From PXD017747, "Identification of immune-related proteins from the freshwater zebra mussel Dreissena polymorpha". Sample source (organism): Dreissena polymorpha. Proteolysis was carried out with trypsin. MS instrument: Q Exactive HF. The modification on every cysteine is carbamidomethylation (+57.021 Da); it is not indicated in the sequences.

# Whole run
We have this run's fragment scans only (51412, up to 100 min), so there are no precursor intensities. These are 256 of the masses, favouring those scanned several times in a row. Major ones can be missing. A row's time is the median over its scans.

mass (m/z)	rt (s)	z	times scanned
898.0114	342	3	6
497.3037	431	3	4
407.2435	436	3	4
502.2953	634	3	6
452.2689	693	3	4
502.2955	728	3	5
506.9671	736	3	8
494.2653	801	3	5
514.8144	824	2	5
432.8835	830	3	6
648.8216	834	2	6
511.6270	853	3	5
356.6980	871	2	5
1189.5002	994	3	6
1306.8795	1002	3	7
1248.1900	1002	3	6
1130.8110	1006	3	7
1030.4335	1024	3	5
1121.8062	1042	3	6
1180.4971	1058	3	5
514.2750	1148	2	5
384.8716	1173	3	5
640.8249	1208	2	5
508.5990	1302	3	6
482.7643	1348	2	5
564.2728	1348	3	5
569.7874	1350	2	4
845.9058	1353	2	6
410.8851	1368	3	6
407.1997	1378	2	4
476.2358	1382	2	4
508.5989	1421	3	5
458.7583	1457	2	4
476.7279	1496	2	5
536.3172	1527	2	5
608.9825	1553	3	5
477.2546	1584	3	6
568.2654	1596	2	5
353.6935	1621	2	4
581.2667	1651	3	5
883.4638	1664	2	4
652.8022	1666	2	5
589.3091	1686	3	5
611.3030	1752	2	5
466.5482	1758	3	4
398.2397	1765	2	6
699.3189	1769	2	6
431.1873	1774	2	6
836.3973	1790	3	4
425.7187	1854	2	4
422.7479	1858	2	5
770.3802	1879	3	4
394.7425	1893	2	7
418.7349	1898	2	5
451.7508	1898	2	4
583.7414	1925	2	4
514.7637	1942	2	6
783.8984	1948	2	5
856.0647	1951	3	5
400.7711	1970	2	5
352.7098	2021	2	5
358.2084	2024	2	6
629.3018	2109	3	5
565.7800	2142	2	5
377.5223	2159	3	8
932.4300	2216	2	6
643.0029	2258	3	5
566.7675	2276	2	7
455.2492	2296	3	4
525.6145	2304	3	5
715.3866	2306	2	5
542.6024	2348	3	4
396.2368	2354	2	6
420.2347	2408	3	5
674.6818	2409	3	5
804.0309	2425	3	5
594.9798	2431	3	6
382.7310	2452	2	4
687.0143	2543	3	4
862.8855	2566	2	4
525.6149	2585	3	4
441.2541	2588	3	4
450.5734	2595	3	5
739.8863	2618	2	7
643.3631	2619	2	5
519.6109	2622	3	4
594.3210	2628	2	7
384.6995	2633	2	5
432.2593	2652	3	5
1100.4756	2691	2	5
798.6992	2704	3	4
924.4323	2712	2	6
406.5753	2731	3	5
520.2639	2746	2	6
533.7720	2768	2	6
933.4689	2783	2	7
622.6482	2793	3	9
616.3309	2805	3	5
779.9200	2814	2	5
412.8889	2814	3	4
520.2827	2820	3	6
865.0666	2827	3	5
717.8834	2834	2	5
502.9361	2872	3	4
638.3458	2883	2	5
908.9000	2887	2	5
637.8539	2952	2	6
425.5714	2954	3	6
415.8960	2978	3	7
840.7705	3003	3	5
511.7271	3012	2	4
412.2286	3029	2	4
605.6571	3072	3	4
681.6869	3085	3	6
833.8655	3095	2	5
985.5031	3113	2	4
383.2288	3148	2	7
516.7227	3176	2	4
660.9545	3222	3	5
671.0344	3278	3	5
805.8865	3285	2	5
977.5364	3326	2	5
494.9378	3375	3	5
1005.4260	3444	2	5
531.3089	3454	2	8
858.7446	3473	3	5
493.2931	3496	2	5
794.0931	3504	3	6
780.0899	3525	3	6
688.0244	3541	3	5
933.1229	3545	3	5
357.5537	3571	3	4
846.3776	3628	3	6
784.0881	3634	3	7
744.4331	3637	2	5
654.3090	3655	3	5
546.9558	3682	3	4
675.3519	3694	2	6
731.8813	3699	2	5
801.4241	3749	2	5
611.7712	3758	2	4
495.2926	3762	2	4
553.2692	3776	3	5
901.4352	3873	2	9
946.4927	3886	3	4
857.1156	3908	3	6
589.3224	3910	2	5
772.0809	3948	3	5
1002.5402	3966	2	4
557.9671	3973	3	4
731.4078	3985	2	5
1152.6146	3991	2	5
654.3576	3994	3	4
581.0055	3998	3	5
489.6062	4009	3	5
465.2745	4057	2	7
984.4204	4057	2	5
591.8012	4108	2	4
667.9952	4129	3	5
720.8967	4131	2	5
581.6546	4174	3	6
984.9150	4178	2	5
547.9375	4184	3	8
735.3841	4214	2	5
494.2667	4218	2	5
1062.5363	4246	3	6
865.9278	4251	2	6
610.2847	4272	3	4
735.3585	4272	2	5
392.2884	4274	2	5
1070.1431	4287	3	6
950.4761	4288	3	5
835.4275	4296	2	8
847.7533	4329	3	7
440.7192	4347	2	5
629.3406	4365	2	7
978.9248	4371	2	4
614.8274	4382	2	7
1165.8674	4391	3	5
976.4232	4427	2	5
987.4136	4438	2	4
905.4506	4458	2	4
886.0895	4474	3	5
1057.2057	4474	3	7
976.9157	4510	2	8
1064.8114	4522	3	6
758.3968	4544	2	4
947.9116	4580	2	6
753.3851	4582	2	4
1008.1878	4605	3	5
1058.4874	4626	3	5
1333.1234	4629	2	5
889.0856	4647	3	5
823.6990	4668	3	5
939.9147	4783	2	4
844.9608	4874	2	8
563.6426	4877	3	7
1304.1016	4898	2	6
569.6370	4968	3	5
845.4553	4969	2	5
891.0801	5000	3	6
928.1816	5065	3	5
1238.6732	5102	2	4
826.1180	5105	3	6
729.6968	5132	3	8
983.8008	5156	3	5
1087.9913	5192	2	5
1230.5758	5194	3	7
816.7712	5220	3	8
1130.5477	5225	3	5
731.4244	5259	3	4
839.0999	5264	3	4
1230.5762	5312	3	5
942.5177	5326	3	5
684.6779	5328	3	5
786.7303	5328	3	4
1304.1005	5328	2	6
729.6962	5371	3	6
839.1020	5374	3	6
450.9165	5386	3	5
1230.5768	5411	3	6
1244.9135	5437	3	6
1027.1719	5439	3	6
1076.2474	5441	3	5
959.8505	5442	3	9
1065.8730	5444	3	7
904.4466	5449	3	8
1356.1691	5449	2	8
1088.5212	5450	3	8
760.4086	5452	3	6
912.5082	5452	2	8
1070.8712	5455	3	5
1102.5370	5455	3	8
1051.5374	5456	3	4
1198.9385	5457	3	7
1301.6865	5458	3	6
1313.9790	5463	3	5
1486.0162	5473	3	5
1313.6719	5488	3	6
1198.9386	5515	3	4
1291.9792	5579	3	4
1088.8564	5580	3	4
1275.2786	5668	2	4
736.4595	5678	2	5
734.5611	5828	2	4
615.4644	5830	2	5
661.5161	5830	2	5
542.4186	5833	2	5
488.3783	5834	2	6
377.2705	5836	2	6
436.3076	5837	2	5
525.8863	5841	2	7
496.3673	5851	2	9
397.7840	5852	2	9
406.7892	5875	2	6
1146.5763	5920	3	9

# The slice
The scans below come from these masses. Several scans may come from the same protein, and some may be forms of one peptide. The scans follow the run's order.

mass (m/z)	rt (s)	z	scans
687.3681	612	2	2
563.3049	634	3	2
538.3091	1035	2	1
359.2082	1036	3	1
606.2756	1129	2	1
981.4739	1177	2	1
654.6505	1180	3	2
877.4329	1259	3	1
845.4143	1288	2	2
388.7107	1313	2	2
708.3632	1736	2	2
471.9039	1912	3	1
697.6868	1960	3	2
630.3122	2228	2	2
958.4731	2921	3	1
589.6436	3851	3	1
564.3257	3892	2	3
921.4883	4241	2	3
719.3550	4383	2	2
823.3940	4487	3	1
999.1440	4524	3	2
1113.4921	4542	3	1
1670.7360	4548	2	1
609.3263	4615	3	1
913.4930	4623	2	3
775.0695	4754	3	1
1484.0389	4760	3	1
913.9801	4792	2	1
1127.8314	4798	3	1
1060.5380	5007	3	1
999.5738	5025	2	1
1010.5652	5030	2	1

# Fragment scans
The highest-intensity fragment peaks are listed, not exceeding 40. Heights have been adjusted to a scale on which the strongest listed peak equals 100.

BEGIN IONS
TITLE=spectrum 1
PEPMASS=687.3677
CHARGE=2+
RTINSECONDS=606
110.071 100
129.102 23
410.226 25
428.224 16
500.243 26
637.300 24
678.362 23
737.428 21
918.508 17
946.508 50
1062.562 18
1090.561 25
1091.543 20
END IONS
Interpreted peaks:
* 428.224 = y4
* 737.428 = y7
* 500.243 = b4
* 637.300 = b5
* 946.508 = b8
* 1090.561 = b10
* 129.102 = y1-H2O
* 918.508 = a8
* 1062.562 = a10
* 678.362 = parent-H2O++
* 110.071 = immonium H
Possible sequences:
1. VERDHPLVSGHK	90%
Protein: Coronin (DPMN_178952, A0A9D4EDQ1)

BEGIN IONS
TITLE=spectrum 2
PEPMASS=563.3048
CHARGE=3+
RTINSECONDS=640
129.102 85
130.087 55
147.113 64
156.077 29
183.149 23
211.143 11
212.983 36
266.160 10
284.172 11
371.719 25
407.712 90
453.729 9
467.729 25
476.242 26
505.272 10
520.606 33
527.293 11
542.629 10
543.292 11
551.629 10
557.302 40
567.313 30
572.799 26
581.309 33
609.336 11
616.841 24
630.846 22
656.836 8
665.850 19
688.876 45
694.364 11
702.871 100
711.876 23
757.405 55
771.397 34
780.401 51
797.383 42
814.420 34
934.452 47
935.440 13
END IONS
Interpreted peaks:
* 147.113 = y1
* 284.172 = y2
* 527.293 = y5
* 543.292 = b5
* 814.420 = b7
* 407.712 = b7++
* 476.242 = b8++
* 581.309 = b10++
* 630.846 = b11++
* 702.871 = b13++
* 771.397 = b14++
* 129.102 = y1-H2O
* 130.087 = y1-NH3
* 266.160 = y2-H2O
* 797.383 = b7-NH3
* 934.452 = b8-NH3
* 467.729 = b8-NH3++
* 572.799 = b10-NH3++
* 665.850 = b12-NH3++
* 694.364 = b13-NH3++
* 557.302 = parent-H2O+++
* 183.149 = PL-CO internal
* 211.143 = PL internal
Possible sequences:
1. TGRVERDHPLVSGHK	99%
Protein: Coronin (DPMN_178952, A0A9D4EDQ1)

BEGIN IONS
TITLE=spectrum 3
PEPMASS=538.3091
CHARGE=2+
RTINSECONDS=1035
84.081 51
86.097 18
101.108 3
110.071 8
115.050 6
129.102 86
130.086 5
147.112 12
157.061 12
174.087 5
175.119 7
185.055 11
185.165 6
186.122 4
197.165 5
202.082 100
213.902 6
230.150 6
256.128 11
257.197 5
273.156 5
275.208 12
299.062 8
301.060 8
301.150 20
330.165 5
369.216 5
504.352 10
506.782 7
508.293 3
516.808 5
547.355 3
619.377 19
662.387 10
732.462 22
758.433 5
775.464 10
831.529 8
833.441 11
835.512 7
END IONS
Interpreted peaks:
* 147.112 = y1
* 275.208 = y2
* 547.355 = y4
* 662.387 = y5
* 775.464 = y6
* 202.082 = b2
* 301.150 = b3
* 129.102 = y1-H2O
* 130.086 = y1-NH3
* 257.197 = y2-H2O
* 758.433 = y6-NH3
* 185.055 = b2-NH3
* 174.087 = a2
* 273.156 = a3
* 330.165 = LDT internal
* 84.081 = immonium K-NH3
* 86.097 = immonium L/I
* 101.108 = immonium K
Possible sequences:
1. SNVLDTK[+43.0058]KK	50%
Protein: Coronin (DPMN_178952, A0A9D4EDQ1), if the peptide is right

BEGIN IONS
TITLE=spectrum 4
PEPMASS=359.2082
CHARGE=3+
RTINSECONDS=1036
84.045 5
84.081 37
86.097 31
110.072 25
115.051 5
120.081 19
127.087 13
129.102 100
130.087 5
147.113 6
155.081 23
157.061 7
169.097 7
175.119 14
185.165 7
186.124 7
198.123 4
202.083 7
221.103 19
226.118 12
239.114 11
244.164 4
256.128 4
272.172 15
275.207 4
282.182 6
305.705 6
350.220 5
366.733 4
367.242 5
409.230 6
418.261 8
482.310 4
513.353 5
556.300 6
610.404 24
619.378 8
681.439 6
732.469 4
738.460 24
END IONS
Interpreted peaks: -
Possible sequences: no confident match

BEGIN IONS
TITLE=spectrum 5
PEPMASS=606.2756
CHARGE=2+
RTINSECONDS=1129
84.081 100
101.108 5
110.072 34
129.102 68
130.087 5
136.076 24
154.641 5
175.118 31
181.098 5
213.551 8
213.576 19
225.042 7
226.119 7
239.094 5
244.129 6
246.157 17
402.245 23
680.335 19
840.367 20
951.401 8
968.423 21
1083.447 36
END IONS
Interpreted peaks:
* 175.118 = y1
* 402.245 = y3
* 680.335 = y5
* 840.367 = y6
* 968.423 = y7
* 1083.447 = y8
* 244.129 = b2
* 951.401 = y7-NH3
* 226.119 = b2-H2O
* 101.108 = a1
* 84.081 = immonium K-NH3
* 136.076 = immonium Y
Possible sequences:
1. KDQCYDNIR	99%
Protein: Coronin (DPMN_178952, A0A9D4EDQ1)

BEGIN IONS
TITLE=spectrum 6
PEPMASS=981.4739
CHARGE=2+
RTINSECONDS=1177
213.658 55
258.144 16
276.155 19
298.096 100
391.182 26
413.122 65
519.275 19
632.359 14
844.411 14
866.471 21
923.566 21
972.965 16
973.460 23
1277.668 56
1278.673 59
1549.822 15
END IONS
Interpreted peaks:
* 276.155 = y2
* 391.182 = y3
* 519.275 = y4
* 632.359 = y5
* 1277.668 = y11
* 1549.822 = y14
* 298.096 = b2
* 413.122 = b3
* 258.144 = y2-H2O
* 972.965 = parent-NH3++
* 973.460 = parent-NH3++ isotope
* 1278.673 = y11 isotope
Possible sequences:
1. CHDGSKPSQVAYLKDEK	99%
Protein: Coronin (DPMN_178952, A0A9D4EDQ1)

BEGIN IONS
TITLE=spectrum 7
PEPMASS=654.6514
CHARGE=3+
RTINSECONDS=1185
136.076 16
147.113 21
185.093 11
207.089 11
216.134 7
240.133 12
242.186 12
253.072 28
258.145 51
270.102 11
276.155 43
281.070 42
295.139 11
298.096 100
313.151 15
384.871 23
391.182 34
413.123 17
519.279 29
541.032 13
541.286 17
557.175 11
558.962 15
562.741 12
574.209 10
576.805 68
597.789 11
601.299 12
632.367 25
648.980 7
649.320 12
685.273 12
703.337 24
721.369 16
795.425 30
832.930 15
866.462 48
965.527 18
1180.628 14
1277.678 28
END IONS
Same neutral mass as scan 6, in a different charge state and at about the same time. Recurring here: scan 6's b2, b3, y2, y3, y4, y5 and y11.
Interpreted peaks:
* 147.113 = y1
* 276.155 = y2
* 391.182 = y3
* 519.279 = y4
* 632.367 = y5
* 795.425 = y6
* 866.462 = y7
* 965.527 = y8
* 1180.628 = y10
* 1277.678 = y11
* 832.930 = y15++
* 298.096 = b2
* 413.123 = b3
* 557.175 = b5
* 685.273 = b6
* 258.145 = y2-H2O
* 270.102 = a2
* 648.980 = parent-NH3+++
* 185.093 = PS internal
* 216.134 = SK internal
* 242.186 = LK internal
* 295.139 = PSQ-H2O internal
* 313.151 = PSQ internal
* 136.076 = immonium Y
* 649.320 = parent-NH3+++ isotope
Possible sequences:
1. CHDGSKPSQVAYLKDEK	99%
Protein: Coronin (DPMN_178952, A0A9D4EDQ1)

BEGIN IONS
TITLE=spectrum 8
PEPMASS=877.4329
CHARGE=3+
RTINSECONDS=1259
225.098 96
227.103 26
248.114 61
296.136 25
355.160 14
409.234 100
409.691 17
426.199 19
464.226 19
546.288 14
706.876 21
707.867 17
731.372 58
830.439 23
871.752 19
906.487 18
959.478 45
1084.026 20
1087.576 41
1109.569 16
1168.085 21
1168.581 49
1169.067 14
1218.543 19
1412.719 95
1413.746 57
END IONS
Interpreted peaks:
* 409.234 = y3
* 546.288 = y4
* 731.372 = y6
* 830.439 = y7
* 959.478 = y8
* 1087.576 = y9
* 1412.719 = y12
* 706.876 = y12++
* 1084.026 = y20++
* 1168.085 = y22++
* 225.098 = b2
* 296.136 = b3
* 464.226 = b5
* 409.691 = b8++
* 1218.543 = b13
* 871.752 = parent-NH3+++
* 227.103 = PE internal
* 355.160 = PQE internal
* 426.199 = APQE internal
* 1168.581 = y22++ isotope
Possible sequences:
1. HSAPAPQEASNGAPEVKEVNAHPHR	90%
Protein: Coronin (DPMN_178952, A0A9D4EDQ1)

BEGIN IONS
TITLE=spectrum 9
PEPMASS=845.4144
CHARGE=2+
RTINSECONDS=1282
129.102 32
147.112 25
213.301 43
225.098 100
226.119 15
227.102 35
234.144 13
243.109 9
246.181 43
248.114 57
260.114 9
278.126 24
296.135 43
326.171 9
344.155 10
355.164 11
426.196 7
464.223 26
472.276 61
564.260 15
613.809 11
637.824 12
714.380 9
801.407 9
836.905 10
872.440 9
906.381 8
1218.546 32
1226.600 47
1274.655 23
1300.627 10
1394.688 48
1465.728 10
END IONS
Against scan 8, the neutral mass is about 940.46 Da lighter. The peaks in common include scan 8's b2, b3, b5 and b13. Moved by the same mass, divided by the ion's charge: that scan's y9 to 147.112 (y1 here), y20++ to 613.809 (y12++ here).
Interpreted peaks:
* 147.112 = y1
* 246.181 = y2
* 472.276 = y4
* 714.380 = y7
* 801.407 = y8
* 872.440 = y9
* 1226.600 = y12
* 613.809 = y12++
* 1394.688 = y14
* 1465.728 = y15
* 225.098 = b2
* 296.135 = b3
* 464.223 = b5
* 1218.546 = b13
* 129.102 = y1-H2O
* 278.126 = b3-H2O
* 836.905 = parent-NH3++
* 226.119 = PQ internal
* 227.102 = PE internal
* 243.109 = NGA internal
* 326.171 = PEV internal
* 426.196 = APQE internal
Possible sequences:
1. HSAPAPQEASNGAPEVK	99%
Protein: Coronin (DPMN_178952, A0A9D4EDQ1)

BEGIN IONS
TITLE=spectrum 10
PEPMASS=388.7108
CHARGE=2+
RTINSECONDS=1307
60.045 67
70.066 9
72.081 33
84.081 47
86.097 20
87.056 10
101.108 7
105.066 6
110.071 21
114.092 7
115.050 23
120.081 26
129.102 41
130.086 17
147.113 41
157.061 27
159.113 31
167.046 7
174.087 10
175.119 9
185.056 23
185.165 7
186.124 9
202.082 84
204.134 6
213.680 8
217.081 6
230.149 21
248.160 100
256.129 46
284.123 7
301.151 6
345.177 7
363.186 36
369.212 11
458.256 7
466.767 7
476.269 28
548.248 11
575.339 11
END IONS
Interpreted peaks:
* 147.113 = y1
* 248.160 = y2
* 363.186 = y3
* 476.269 = y4
* 575.339 = y5
* 202.082 = b2
* 301.151 = b3
* 129.102 = y1-H2O
* 130.086 = y1-NH3
* 230.149 = y2-H2O
* 345.177 = y3-H2O
* 458.256 = y4-H2O
* 185.056 = b2-NH3
* 284.123 = b3-NH3
* 60.045 = a1
* 174.087 = a2
* 217.081 = DT internal
* 72.081 = immonium V
* 84.081 = immonium K-NH3
* 86.097 = immonium L/I
* 87.056 = immonium N
* 101.108 = immonium K
Possible sequences:
1. SNVLDTK	99%
Protein: Coronin (DPMN_178952, A0A9D4EDQ1)

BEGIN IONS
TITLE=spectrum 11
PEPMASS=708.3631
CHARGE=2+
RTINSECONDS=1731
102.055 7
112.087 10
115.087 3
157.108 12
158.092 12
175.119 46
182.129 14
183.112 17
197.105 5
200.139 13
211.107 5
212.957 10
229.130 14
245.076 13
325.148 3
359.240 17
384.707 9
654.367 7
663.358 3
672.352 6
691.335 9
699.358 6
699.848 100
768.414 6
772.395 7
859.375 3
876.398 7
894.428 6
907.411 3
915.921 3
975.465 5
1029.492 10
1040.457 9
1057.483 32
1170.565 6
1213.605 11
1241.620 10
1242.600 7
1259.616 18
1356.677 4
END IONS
Interpreted peaks:
* 175.119 = y1
* 359.240 = y3
* 876.398 = y7
* 975.465 = y8
* 1259.616 = y11
* 654.367 = b6
* 768.414 = b7
* 384.707 = b7++
* 1057.483 = b9
* 1170.565 = b10
* 157.108 = y1-H2O
* 158.092 = y1-NH3
* 229.130 = y2-NH3
* 859.375 = y7-NH3
* 197.105 = b2-NH3
* 1040.457 = b9-NH3
* 1029.492 = a9
* 699.358 = parent-H2O++
* 699.848 = parent-NH3++
* 102.055 = immonium E
* 112.087 = immonium R-NH3
Possible sequences:
1. RGLNVNNCEIAR	99%
Protein: Coronin (DPMN_178952, A0A9D4EDQ1)

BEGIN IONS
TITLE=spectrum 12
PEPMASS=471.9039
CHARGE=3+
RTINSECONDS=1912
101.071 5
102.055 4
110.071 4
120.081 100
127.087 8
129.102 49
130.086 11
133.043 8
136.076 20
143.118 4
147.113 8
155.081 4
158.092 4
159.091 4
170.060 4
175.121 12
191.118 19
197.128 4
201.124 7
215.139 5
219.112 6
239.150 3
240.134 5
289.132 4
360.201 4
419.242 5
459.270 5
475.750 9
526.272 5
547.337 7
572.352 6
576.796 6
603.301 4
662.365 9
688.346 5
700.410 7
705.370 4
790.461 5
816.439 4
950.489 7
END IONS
Interpreted peaks: -
Possible sequences: no confident match

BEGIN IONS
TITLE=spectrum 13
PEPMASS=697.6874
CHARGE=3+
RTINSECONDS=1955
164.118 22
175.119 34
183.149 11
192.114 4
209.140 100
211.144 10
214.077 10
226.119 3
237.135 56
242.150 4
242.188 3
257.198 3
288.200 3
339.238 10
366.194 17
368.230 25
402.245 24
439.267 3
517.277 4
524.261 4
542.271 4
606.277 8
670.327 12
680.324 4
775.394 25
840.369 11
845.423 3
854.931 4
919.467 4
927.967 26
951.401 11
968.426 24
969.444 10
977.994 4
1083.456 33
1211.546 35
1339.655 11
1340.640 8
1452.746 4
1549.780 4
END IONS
Relative to scan 5, this peptide measures about 879.50 Da heavier. The peaks in common include scan 5's y1, y3, y6, y7 and y8.
Interpreted peaks:
* 175.119 = y1
* 288.200 = y2
* 402.245 = y3
* 517.277 = y4
* 840.369 = y6
* 968.426 = y7
* 1083.456 = y8
* 1211.546 = y9
* 606.277 = y9++
* 1339.655 = y10
* 670.327 = y10++
* 1452.746 = y11
* 1549.780 = y12
* 775.394 = y12++
* 927.967 = y15++
* 237.135 = b2
* 542.271 = b5
* 951.401 = y7-NH3
* 845.423 = y14-H2O++
* 366.194 = b3-H2O
* 524.261 = b5-H2O
* 209.140 = a2
* 183.149 = PL-CO internal
* 211.144 = PL internal
* 242.188 = LK internal
* 257.198 = KK internal
* 339.238 = PLK internal
Possible sequences:
1. HVFGTPLKKDQCYDNIR	99%
Protein: Coronin (DPMN_178952, A0A9D4EDQ1)

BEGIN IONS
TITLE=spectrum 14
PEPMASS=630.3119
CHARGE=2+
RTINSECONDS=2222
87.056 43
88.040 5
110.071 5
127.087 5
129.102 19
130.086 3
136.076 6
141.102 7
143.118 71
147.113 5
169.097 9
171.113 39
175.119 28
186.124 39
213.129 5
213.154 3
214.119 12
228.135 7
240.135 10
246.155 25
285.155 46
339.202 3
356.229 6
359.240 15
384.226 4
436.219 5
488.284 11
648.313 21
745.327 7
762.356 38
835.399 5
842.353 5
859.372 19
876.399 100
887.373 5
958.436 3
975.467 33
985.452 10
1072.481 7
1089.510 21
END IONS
Relative to scan 11, the neutral mass is about 156.10 Da lighter. Shared peaks include scan 11's y1, y3, y7 and y8.
Interpreted peaks:
* 175.119 = y1
* 246.155 = y2
* 359.240 = y3
* 488.284 = y4
* 648.313 = y5
* 762.356 = y6
* 876.399 = y7
* 975.467 = y8
* 1089.510 = y9
* 171.113 = b2
* 285.155 = b3
* 384.226 = b4
* 745.327 = y6-NH3
* 859.372 = y7-NH3
* 958.436 = y8-NH3
* 1072.481 = y9-NH3
* 143.118 = a2
* 356.229 = a4
* 186.124 = NV-CO internal
* 214.119 = NV internal
* 228.135 = LN internal
* 87.056 = immonium N
Possible sequences:
1. GLNVNNCEIAR	99%
Protein: Coronin (DPMN_178952, A0A9D4EDQ1)

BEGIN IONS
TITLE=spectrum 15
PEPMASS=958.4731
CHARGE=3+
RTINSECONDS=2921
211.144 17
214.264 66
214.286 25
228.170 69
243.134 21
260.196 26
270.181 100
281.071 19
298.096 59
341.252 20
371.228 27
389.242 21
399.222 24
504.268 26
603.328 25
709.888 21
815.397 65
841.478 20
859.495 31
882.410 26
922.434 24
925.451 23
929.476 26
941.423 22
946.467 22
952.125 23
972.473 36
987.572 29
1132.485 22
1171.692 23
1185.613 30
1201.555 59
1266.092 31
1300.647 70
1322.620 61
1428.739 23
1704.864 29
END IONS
Interpreted peaks:
* 815.397 = y7
* 1185.613 = y10
* 1300.647 = y11
* 1428.739 = y12
* 1704.864 = y14
* 298.096 = b2
* 972.473 = b17++
* 929.476 = y16-NH3++
* 952.125 = parent-NH3+++
* 371.228 = EKI internal
Possible sequences:
1. CHDGSKPSQVAYLKDEKIFTTGFSR at M+2	75%
2. CHDGSKPSQ[+0.9840]VAYLKDEKIFTTGFSR at M+1	15%
Protein: Coronin (DPMN_178952, A0A9D4EDQ1)

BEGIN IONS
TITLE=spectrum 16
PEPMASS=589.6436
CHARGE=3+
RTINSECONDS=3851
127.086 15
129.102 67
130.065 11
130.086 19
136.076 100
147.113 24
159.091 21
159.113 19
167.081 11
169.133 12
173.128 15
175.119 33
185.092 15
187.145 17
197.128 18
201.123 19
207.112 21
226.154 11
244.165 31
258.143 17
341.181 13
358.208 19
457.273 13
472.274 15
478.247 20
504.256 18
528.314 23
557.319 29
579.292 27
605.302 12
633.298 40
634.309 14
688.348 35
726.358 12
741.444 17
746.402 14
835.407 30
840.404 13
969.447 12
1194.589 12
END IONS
Interpreted peaks:
* 147.113 = y1
* 244.165 = y2
* 358.208 = y3
* 457.273 = y4
* 528.314 = y5
* 688.348 = y6
* 835.407 = y7
* 201.123 = b2
* 129.102 = y1-H2O
* 130.086 = y1-NH3
* 226.154 = y2-H2O
* 341.181 = y3-NH3
* 173.128 = a2
Possible sequences:
1. ISKSSIDSLFCAVNPK at M+1	99%
Protein: Coronin (DPMN_178952, A0A9D4EDQ1)

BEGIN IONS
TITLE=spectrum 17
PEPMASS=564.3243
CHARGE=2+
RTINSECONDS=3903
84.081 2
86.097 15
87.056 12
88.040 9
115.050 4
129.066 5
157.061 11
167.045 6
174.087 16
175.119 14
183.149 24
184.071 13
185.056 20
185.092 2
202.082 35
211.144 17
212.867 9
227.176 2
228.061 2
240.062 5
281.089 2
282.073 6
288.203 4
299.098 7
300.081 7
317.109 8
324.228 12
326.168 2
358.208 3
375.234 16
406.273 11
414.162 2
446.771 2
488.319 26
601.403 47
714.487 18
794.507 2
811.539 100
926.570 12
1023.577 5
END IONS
Interpreted peaks:
* 175.119 = y1
* 288.203 = y2
* 375.234 = y3
* 488.319 = y4
* 601.403 = y5
* 714.487 = y6
* 811.539 = y7
* 406.273 = y7++
* 926.570 = y8
* 202.082 = b2
* 317.109 = b3
* 414.162 = b4
* 358.208 = y3-NH3
* 794.507 = y7-NH3
* 184.071 = b2-H2O
* 185.056 = b2-NH3
* 299.098 = b3-H2O
* 300.081 = b3-NH3
* 87.056 = a1
* 174.087 = a2
* 183.149 = PI-CO internal
* 211.144 = PI internal
* 227.176 = IL internal
* 324.228 = PIL internal
* 326.168 = DPI internal
* 86.097 = immonium L/I
* 88.040 = immonium D
Possible sequences:
1. NSDPILISLR	99%
Protein: Coronin (DPMN_178952, A0A9D4EDQ1)

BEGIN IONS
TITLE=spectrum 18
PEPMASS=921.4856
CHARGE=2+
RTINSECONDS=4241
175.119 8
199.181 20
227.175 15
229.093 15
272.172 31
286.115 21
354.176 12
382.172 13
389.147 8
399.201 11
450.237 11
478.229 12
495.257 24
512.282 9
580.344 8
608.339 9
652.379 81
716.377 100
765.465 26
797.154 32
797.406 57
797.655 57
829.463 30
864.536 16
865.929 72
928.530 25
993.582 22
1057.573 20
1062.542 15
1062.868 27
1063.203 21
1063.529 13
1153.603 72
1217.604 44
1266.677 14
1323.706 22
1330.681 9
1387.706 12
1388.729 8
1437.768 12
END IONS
Interpreted peaks:
* 175.119 = y1
* 272.172 = y2
* 716.377 = y6
* 829.463 = y7
* 928.530 = y8
* 1057.573 = y9
* 1217.604 = y10
* 1330.681 = y11
* 1387.706 = y12
* 227.175 = b2
* 512.282 = b5
* 652.379 = y6-CH4SO
* 765.465 = y7-CH4SO
* 864.536 = y8-CH4SO
* 1153.603 = y10-CH4SO
* 1323.706 = y12-CH4SO
* 495.257 = b5-NH3
* 608.339 = b6-NH3
* 199.181 = a2
* 286.115 = NNG internal
* 389.147 = CEV internal
* 399.201 = LNNG internal
Possible sequences:
1. LLNNGLCEVIPM[+15.9949]TVPR	99%
Protein: Coronin (DPMN_178952, A0A9D4EDQ1)

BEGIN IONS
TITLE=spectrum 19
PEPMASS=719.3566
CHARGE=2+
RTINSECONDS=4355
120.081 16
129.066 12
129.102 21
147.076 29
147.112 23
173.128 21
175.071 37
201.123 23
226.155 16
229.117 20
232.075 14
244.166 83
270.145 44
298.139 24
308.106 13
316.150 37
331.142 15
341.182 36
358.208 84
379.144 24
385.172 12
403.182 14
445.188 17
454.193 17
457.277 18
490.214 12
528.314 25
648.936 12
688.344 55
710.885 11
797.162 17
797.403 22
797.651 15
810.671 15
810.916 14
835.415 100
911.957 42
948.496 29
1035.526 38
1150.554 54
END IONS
Interpreted peaks:
* 147.112 = y1
* 244.166 = y2
* 358.208 = y3
* 457.277 = y4
* 528.314 = y5
* 688.344 = y6
* 835.415 = y7
* 948.496 = y8
* 1035.526 = y9
* 1150.554 = y10
* 175.071 = b2
* 403.182 = b4
* 490.214 = b5
* 129.102 = y1-H2O
* 226.155 = y2-H2O
* 341.182 = y3-NH3
* 270.145 = b3-H2O
* 385.172 = b4-H2O
* 147.076 = a2
* 173.128 = SI-CO internal
* 201.123 = SI internal
* 229.117 = ID internal
* 232.075 = CA internal
* 298.139 = SID-H2O internal
* 308.106 = FC internal
* 316.150 = SID internal
* 331.142 = CAV internal
* 379.144 = FCA internal
* 445.188 = CAVN internal
* 120.081 = immonium F
Possible sequences:
1. SSIDSLFCAVNPK	99%
Protein: Coronin (DPMN_178952, A0A9D4EDQ1)

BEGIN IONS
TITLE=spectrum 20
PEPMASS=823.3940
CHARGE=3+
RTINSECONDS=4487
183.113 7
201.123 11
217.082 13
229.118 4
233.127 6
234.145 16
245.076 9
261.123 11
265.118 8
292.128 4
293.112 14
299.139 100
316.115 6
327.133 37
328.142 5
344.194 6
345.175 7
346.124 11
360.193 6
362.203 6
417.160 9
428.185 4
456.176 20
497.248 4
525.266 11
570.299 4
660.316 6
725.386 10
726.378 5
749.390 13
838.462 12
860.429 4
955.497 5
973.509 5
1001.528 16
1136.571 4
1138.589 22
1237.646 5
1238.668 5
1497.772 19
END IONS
Interpreted peaks:
* 234.145 = y2
* 362.203 = y3
* 525.266 = y4
* 725.386 = y6
* 838.462 = y7
* 1001.528 = y8
* 1138.589 = y9
* 1237.646 = y10
* 1497.772 = y12
* 749.390 = y12++
* 327.133 = b2
* 456.176 = b3
* 344.194 = y3-H2O
* 345.175 = y3-NH3
* 299.139 = a2
* 428.185 = a3
* 183.113 = VT-H2O internal
* 201.123 = VT internal
* 217.082 = TD internal
* 229.118 = EV internal
* 233.127 = PY-CO internal
* 245.076 = DE internal
* 261.123 = PY internal
* 265.118 = YE-CO internal
* 292.128 = YQ internal
* 293.112 = YE internal
* 316.115 = DEA internal
* 346.124 = TDE internal
* 360.193 = PYV internal
* 417.160 = TDEA internal
* 497.248 = PYVH internal
* 660.316 = PYVHY internal
Possible sequences:
1. YYEVTDEAPYVHYLSLYQSK	99%
Protein: Coronin (DPMN_178952, A0A9D4EDQ1)

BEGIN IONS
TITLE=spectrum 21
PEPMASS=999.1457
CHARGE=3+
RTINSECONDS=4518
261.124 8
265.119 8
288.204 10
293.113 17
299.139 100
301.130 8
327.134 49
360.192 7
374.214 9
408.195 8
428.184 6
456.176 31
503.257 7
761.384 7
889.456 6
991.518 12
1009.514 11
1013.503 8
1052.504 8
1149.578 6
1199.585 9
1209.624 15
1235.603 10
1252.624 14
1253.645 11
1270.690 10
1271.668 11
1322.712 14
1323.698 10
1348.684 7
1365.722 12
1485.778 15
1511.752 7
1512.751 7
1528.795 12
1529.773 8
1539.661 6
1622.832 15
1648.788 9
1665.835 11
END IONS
Interpreted peaks:
* 374.214 = y3
* 503.257 = y4
* 761.384 = y6
* 889.456 = y7
* 1052.504 = y8
* 1252.624 = y10
* 1365.722 = y11
* 1528.795 = y12
* 1665.835 = y13
* 327.134 = b2
* 456.176 = b3
* 1235.603 = y10-NH3
* 1348.684 = y11-NH3
* 1511.752 = y12-NH3
* 1648.788 = y13-NH3
* 299.139 = a2
* 428.184 = a3
* 261.124 = PY internal
* 265.119 = YE-CO internal
* 293.113 = YE internal
* 301.130 = HY internal
* 360.192 = PYV internal
* 1512.751 = y12-NH3 isotope
Possible sequences:
1. YYEVTDEAPYVHYLSLYQSK[+43.0058]EAQR	25%
Protein: Coronin (DPMN_178952, A0A9D4EDQ1), if the peptide is right

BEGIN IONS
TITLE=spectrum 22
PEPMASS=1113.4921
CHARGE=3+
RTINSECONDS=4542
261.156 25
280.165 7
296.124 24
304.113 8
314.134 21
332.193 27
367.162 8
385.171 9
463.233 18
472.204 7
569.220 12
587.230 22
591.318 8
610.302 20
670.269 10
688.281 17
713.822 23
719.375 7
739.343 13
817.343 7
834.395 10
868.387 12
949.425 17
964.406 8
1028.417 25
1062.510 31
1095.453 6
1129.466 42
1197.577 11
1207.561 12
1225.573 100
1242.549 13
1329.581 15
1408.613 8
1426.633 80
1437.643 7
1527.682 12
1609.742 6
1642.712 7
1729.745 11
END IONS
Interpreted peaks:
* 261.156 = y3
* 332.193 = y4
* 463.233 = y5
* 610.302 = y6
* 739.343 = y7
* 868.387 = y8
* 1028.417 = y9
* 1129.466 = y10
* 1242.549 = y11
* 1329.581 = y12
* 1426.633 = y13
* 713.822 = y13++
* 1527.682 = y14
* 1642.712 = y15
* 1729.745 = y16
* 591.318 = b5
* 719.375 = b6
* 834.395 = b7
* 949.425 = b8
* 1062.510 = b9
* 1225.573 = b10
* 1437.643 = b12
* 1609.742 = b14
* 1408.613 = y13-H2O
* 314.134 = b3-NH3
* 1207.561 = b10-H2O
* 1197.577 = a10
* 304.113 = SDT internal
* 385.171 = PDTA internal
* 472.204 = QDDL internal
* 587.230 = PDTASD internal
Possible sequences:
1. KSDLFQDDLYPDTASDTPSLTCEEFMAGGK	99%
Protein: Coronin (DPMN_178952, A0A9D4EDQ1)

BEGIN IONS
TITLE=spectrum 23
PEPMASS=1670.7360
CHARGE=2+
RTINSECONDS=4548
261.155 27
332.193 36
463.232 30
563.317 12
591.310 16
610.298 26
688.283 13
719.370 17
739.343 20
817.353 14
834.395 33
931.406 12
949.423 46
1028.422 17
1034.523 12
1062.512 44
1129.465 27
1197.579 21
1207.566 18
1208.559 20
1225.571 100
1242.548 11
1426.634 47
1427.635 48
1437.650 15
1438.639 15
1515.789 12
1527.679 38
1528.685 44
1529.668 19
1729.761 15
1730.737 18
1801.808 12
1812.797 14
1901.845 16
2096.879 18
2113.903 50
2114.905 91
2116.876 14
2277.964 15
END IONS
Interpreted peaks:
* 261.155 = y3
* 332.193 = y4
* 463.232 = y5
* 610.298 = y6
* 739.343 = y7
* 1028.422 = y9
* 1129.465 = y10
* 1242.548 = y11
* 1426.634 = y13
* 1527.679 = y14
* 2113.903 = y20
* 591.310 = b5
* 719.370 = b6
* 834.395 = b7
* 949.423 = b8
* 1062.512 = b9
* 1225.571 = b10
* 1437.650 = b12
* 1438.639 = b25++
* 2096.879 = y20-NH3
* 931.406 = b8-H2O
* 1207.566 = b10-H2O
* 1208.559 = b10-NH3
* 563.317 = a5
* 1197.579 = a10
* 1427.635 = y13 isotope
* 1528.685 = y14 isotope
* 2114.905 = y20 isotope
Possible sequences:
1. KSDLFQDDLYPDTASDTPSLTCEEFMAGGK at M+2	99%
Protein: Coronin (DPMN_178952, A0A9D4EDQ1)

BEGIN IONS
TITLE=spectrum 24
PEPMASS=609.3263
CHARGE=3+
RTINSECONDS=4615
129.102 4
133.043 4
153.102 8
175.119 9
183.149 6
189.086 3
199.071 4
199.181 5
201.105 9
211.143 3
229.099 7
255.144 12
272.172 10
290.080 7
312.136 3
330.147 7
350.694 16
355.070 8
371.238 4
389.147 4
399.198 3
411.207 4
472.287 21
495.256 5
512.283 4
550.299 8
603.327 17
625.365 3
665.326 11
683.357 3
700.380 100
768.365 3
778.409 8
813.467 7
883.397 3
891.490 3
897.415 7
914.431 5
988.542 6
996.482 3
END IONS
Against scan 18, the neutral mass is about 16.00 Da lighter. Recurring here: that scan's b5, y1 and y2. Shifted by that mass: that scan's y6 to 700.380, y7 to 813.467.
Interpreted peaks:
* 175.119 = y1
* 272.172 = y2
* 371.238 = y3
* 472.287 = y4
* 603.327 = y5
* 700.380 = y6
* 350.694 = y6++
* 813.467 = y7
* 512.283 = b5
* 625.365 = b6
* 914.431 = b8
* 255.144 = y2-NH3
* 683.357 = y6-NH3
* 495.256 = b5-NH3
* 768.365 = b7-NH3
* 897.415 = b8-NH3
* 996.482 = b9-NH3
* 199.181 = a2
* 183.149 = IP-CO internal
* 201.105 = PM-CO internal
* 211.143 = IP internal
* 229.099 = PM internal
* 290.080 = CE internal
* 312.136 = PMT-H2O internal
* 330.147 = PMT internal
* 389.147 = CEV internal
* 399.198 = LNNG internal
* 133.043 = immonium C(cam)
Possible sequences:
1. LLNNGLCEVIPMTVPR	99%
Protein: Coronin (DPMN_178952, A0A9D4EDQ1)

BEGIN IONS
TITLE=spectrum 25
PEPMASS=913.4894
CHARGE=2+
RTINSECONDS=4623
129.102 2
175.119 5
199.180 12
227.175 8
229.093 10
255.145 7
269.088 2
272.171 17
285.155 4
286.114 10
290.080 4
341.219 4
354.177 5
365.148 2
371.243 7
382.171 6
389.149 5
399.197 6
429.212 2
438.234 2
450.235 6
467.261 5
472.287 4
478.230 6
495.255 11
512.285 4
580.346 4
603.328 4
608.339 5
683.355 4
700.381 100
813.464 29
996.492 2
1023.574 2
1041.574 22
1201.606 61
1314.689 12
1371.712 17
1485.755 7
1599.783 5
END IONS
Same neutral mass as scan 24, in a different charge state and at about the same time. The peaks in common include that scan's b5, y1, y2, y3, y4, y5, y6 and y7.
Interpreted peaks:
* 175.119 = y1
* 272.171 = y2
* 371.243 = y3
* 472.287 = y4
* 603.328 = y5
* 700.381 = y6
* 813.464 = y7
* 1041.574 = y9
* 1201.606 = y10
* 1314.689 = y11
* 1371.712 = y12
* 1485.755 = y13
* 1599.783 = y14
* 227.175 = b2
* 341.219 = b3
* 512.285 = b5
* 255.145 = y2-NH3
* 683.355 = y6-NH3
* 1023.574 = y9-H2O
* 438.234 = b4-NH3
* 495.255 = b5-NH3
* 608.339 = b6-NH3
* 199.180 = a2
* 229.093 = NN internal
* 285.155 = NGL internal
* 286.114 = NNG internal
* 290.080 = CE internal
* 389.149 = CEV internal
* 399.197 = LNNG internal
Possible sequences:
1. LLNNGLCEVIPMTVPR	99%
Protein: Coronin (DPMN_178952, A0A9D4EDQ1)

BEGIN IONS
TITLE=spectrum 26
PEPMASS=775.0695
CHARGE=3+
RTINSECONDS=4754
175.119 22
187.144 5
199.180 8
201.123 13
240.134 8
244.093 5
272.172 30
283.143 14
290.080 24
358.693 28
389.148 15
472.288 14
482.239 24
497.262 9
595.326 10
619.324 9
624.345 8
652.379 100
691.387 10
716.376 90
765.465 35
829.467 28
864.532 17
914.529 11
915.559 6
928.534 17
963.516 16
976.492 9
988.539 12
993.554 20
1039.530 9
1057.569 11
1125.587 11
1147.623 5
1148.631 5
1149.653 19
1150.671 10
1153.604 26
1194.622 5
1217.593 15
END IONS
Against scan 18, the neutral mass is about 481.23 Da heavier. Shared peaks include that scan's y1, y2, y6, y7, y8, y9 and y10.
Interpreted peaks:
* 175.119 = y1
* 272.172 = y2
* 472.288 = y4
* 619.324 = y5
* 716.376 = y6
* 358.693 = y6++
* 829.467 = y7
* 928.534 = y8
* 1057.569 = y9
* 1217.593 = y10
* 482.239 = b3
* 595.326 = b4
* 497.262 = b8++
* 652.379 = y6-CH4SO
* 765.465 = y7-CH4SO
* 864.532 = y8-CH4SO
* 1153.604 = y10-CH4SO
* 691.387 = b5-NH3
* 976.492 = b8-NH3
* 283.143 = a2
* 201.123 = TV internal
* 290.080 = CE internal
* 389.148 = CEV internal
Possible sequences:
1. FYK[+43.0058]LLNNGLCEVIPM[+15.9949]TVPR	80%
2. [+43.0058]-FYKLLNNGLCEVIPM[+15.9949]TVPR	10%
Protein: Coronin (DPMN_178952, A0A9D4EDQ1)

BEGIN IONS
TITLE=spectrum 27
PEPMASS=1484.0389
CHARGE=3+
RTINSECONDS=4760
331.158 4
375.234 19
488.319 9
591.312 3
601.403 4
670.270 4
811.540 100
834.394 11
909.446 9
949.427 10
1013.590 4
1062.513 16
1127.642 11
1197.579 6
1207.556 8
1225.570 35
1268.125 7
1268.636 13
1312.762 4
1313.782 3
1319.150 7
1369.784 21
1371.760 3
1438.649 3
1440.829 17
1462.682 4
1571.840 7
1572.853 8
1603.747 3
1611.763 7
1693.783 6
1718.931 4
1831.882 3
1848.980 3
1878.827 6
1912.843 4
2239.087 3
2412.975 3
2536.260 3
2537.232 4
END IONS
Interpreted peaks:
* 375.234 = y3
* 488.319 = y4
* 601.403 = y5
* 811.540 = y7
* 1013.590 = y9
* 1127.642 = y10
* 1312.762 = y12
* 1369.784 = y13
* 1440.829 = y14
* 1571.840 = y15
* 1718.931 = y16
* 1268.125 = y23++
* 1611.763 = y30++
* 331.158 = b3
* 591.312 = b5
* 834.394 = b7
* 949.427 = b8
* 1062.513 = b9
* 1225.570 = b10
* 1912.843 = b17
* 1438.649 = b25++
* 1207.556 = b10-H2O
* 1197.579 = a10
* 1268.636 = y23++ isotope
* 1572.853 = y15 isotope
Possible sequences:
1. KSDLFQDDLYPDTASDTPSLTCEEFMAGGKNSDPILISLR at M+3	90%
Protein: Coronin (DPMN_178952, A0A9D4EDQ1)

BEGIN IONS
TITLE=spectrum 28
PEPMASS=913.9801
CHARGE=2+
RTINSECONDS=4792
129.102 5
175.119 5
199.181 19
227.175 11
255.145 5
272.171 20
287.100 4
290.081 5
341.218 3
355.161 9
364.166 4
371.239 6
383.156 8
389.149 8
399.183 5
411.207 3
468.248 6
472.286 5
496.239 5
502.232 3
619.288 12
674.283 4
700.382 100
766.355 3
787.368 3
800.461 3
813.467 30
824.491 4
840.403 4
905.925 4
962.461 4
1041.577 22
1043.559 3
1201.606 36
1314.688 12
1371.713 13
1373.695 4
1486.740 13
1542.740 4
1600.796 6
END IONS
Relative to scan 25, the neutral mass is about 0.98 Da heavier. The peaks in common include that scan's y3, y4, y6, y7, y9, y10, y11 and y12. Shifted by that mass: scan 25's y13 to 1486.740, y14 to 1600.796.
Interpreted peaks:
* 175.119 = y1
* 272.171 = y2
* 371.239 = y3
* 472.286 = y4
* 700.382 = y6
* 813.467 = y7
* 1041.577 = y9
* 1201.606 = y10
* 1314.688 = y11
* 1371.713 = y12
* 1486.740 = y13
* 1600.796 = y14
* 227.175 = b2
* 341.218 = b3
* 255.145 = y2-NH3
* 496.239 = b5-NH3
* 199.181 = a2
* 287.100 = NN[+0.9840]G internal
* 290.081 = CE internal
* 389.149 = CEV internal
* 502.232 = LCEV internal
Possible sequences:
1. LLNN[+0.9840]GLCEVIPMTVPR	99%
Protein: Coronin (DPMN_178952, A0A9D4EDQ1)

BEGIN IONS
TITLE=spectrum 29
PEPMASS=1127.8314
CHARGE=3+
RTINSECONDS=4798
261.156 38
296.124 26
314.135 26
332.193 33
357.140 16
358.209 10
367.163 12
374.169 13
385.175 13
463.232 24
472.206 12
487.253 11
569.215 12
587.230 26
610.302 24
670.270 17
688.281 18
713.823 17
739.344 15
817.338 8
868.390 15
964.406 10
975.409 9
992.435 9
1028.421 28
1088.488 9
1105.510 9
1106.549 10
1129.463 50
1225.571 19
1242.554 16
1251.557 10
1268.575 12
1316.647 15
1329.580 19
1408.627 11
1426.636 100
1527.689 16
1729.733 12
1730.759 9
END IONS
Relative to scan 22, the neutral mass is about 43.02 Da heavier. Recurring here: scan 22's y9, y10, y11, y12, y13, y13++, y14 and y16. Shifted by that mass: scan 22's b8 to 992.435, b9 to 1105.510, b10 to 1268.575.
Interpreted peaks:
* 261.156 = y3
* 332.193 = y4
* 463.232 = y5
* 610.302 = y6
* 739.344 = y7
* 868.390 = y8
* 1028.421 = y9
* 1129.463 = y10
* 1242.554 = y11
* 1329.580 = y12
* 1426.636 = y13
* 713.823 = y13++
* 1527.689 = y14
* 1729.733 = y16
* 374.169 = b3
* 487.253 = b4
* 992.435 = b8
* 1105.510 = b9
* 1268.575 = b10
* 1408.627 = y13-H2O
* 357.140 = b3-NH3
* 975.409 = b8-NH3
* 1088.488 = b9-NH3
* 1251.557 = b10-NH3
* 296.124 = PDT-H2O internal
* 314.135 = PDT internal
* 385.175 = PDTA internal
* 472.206 = QDDL internal
* 587.230 = PDTASD internal
Possible sequences:
1. K[+43.0058]SDLFQDDLYPDTASDTPSLTCEEFMAGGK	60%
2. [+43.0058]-KSDLFQDDLYPDTASDTPSLTCEEFMAGGK	30%
Protein: Coronin (DPMN_178952, A0A9D4EDQ1)

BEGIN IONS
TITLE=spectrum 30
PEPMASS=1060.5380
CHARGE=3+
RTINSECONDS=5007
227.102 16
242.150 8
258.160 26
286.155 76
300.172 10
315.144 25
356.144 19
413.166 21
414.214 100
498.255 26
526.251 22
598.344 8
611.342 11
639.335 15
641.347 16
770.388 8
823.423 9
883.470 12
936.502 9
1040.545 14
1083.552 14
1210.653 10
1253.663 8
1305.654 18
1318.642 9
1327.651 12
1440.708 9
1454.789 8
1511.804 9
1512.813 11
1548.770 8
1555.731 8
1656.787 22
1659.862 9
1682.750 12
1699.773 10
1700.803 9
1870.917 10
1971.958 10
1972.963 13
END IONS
Interpreted peaks: -
Possible sequences: unknown

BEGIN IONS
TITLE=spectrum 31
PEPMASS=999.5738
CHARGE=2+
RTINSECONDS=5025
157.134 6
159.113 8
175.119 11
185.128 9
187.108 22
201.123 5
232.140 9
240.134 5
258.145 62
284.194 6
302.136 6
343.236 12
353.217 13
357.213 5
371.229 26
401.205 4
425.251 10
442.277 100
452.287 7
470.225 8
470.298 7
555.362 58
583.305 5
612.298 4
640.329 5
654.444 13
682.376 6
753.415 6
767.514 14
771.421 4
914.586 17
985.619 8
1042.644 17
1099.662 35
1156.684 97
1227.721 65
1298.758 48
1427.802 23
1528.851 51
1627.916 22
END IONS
Interpreted peaks:
* 175.119 = y1
* 232.140 = y2
* 442.277 = y4
* 555.362 = y5
* 767.514 = y7
* 914.586 = y8
* 985.619 = y9
* 1042.644 = y10
* 1099.662 = y11
* 1156.684 = y12
* 1227.721 = y13
* 1298.758 = y14
* 1427.802 = y15
* 1528.851 = y16
* 1627.916 = y17
* 187.108 = b2
* 258.145 = b3
* 371.229 = b4
* 470.298 = b5
* 771.421 = b8
* 425.251 = y4-NH3
* 240.134 = b3-H2O
* 353.217 = b4-H2O
* 452.287 = b5-H2O
* 682.376 = b7-H2O
* 753.415 = b8-H2O
* 159.113 = a2
* 343.236 = a4
* 157.134 = AI-CO internal
* 185.128 = AI internal
* 201.123 = VT internal
* 302.136 = TEA internal
* 401.205 = VTEA internal
Possible sequences:
1. SVAIVTEAAGGGAFLVLPLGR	99%
Protein: Coronin (DPMN_178952, A0A9D4EDQ1)

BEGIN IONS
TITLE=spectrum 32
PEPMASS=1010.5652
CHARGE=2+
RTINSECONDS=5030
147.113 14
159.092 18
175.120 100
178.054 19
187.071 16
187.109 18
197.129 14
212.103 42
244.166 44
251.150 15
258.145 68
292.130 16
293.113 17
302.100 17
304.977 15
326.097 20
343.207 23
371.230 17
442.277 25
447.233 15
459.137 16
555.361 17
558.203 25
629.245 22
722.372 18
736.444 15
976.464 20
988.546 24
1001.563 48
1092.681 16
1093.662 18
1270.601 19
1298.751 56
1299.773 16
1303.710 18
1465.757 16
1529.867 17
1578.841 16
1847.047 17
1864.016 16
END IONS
Interpreted peaks:
* 175.120 = y1
* 442.277 = y4
* 555.361 = y5
* 1298.751 = y14
* 187.109 = b2
* 258.145 = b3
* 371.230 = b4
* 722.372 = b7
* 1465.757 = b16
* 1578.841 = b17
* 1001.563 = parent-H2O++
Possible sequences:
1. SVAIVTEAAGGGAFLVLPLGR, carrying a sodium ion in place of a proton (+21.982 Da) at an undetermined site	40%
Protein: Coronin (DPMN_178952, A0A9D4EDQ1), if the peptide is right

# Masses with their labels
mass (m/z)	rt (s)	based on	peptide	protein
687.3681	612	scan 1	VERDHPLVSGHK	Coronin (A0A9D4EDQ1)
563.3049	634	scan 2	TGRVERDHPLVSGHK	Coronin (A0A9D4EDQ1)
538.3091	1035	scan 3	SNVLDTK[+43.0058]KK (uncertain)	Coronin (A0A9D4EDQ1), if the peptide is right
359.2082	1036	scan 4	unknown	-
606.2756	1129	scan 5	KDQCYDNIR	Coronin (A0A9D4EDQ1)
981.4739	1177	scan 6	CHDGSKPSQVAYLKDEK	Coronin (A0A9D4EDQ1)
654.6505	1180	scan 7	CHDGSKPSQVAYLKDEK	Coronin (A0A9D4EDQ1)
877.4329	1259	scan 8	HSAPAPQEASNGAPEVKEVNAHPHR	Coronin (A0A9D4EDQ1)
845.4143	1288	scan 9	HSAPAPQEASNGAPEVK	Coronin (A0A9D4EDQ1)
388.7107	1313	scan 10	SNVLDTK	Coronin (A0A9D4EDQ1)
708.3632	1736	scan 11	RGLNVNNCEIAR	Coronin (A0A9D4EDQ1)
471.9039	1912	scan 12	unknown	-
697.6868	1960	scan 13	HVFGTPLKKDQCYDNIR	Coronin (A0A9D4EDQ1)
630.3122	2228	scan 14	GLNVNNCEIAR	Coronin (A0A9D4EDQ1)
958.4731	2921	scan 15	CHDGSKPSQVAYLKDEKIFTTGFSR at M+2 (uncertain)	Coronin (A0A9D4EDQ1)
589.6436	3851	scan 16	ISKSSIDSLFCAVNPK at M+1	Coronin (A0A9D4EDQ1)
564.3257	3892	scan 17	NSDPILISLR	Coronin (A0A9D4EDQ1)
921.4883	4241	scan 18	LLNNGLCEVIPM[+15.9949]TVPR	Coronin (A0A9D4EDQ1)
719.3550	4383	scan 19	SSIDSLFCAVNPK	Coronin (A0A9D4EDQ1)
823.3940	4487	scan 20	YYEVTDEAPYVHYLSLYQSK	Coronin (A0A9D4EDQ1)
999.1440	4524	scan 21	YYEVTDEAPYVHYLSLYQSK[+43.0058]EAQR (only a guess)	Coronin (A0A9D4EDQ1), if the peptide is right
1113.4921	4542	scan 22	KSDLFQDDLYPDTASDTPSLTCEEFMAGGK	Coronin (A0A9D4EDQ1)
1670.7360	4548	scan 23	KSDLFQDDLYPDTASDTPSLTCEEFMAGGK at M+2	Coronin (A0A9D4EDQ1)
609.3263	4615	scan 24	LLNNGLCEVIPMTVPR	Coronin (A0A9D4EDQ1)
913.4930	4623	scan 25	LLNNGLCEVIPMTVPR	Coronin (A0A9D4EDQ1)
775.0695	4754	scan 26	FYK[+43.0058]LLNNGLCEVIPM[+15.9949]TVPR (site uncertain)	Coronin (A0A9D4EDQ1)
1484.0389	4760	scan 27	KSDLFQDDLYPDTASDTPSLTCEEFMAGGKNSDPILISLR at M+3	Coronin (A0A9D4EDQ1)
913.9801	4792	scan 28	LLNN[+0.9840]GLCEVIPMTVPR	Coronin (A0A9D4EDQ1)
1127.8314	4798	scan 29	K[+43.0058]SDLFQDDLYPDTASDTPSLTCEEFMAGGK (site uncertain)	Coronin (A0A9D4EDQ1)
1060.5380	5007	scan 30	unknown	-
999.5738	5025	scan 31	SVAIVTEAAGGGAFLVLPLGR	Coronin (A0A9D4EDQ1)
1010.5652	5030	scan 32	SVAIVTEAAGGGAFLVLPLGR, carrying a sodium ion in place of a proton (+21.982 Da) at an undetermined site (only a guess)	Coronin (A0A9D4EDQ1), if the peptide is right

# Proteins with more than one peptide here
- Scans 1, 2, 5, 6, 7, 8, 9, 10, 11, 13, 14, 15, 16, 17, 18, 19, 20, 22, 23, 24, 25, 26, 27, 28, 29 and 31: 20 peptides of Coronin (DPMN_178952, A0A9D4EDQ1). These scans cover residues 12-80, 214-238, 291-310, 322-392, 409-415 and 426-450 of its 561 residues. Scans 3, 21 and 32 may belong here too.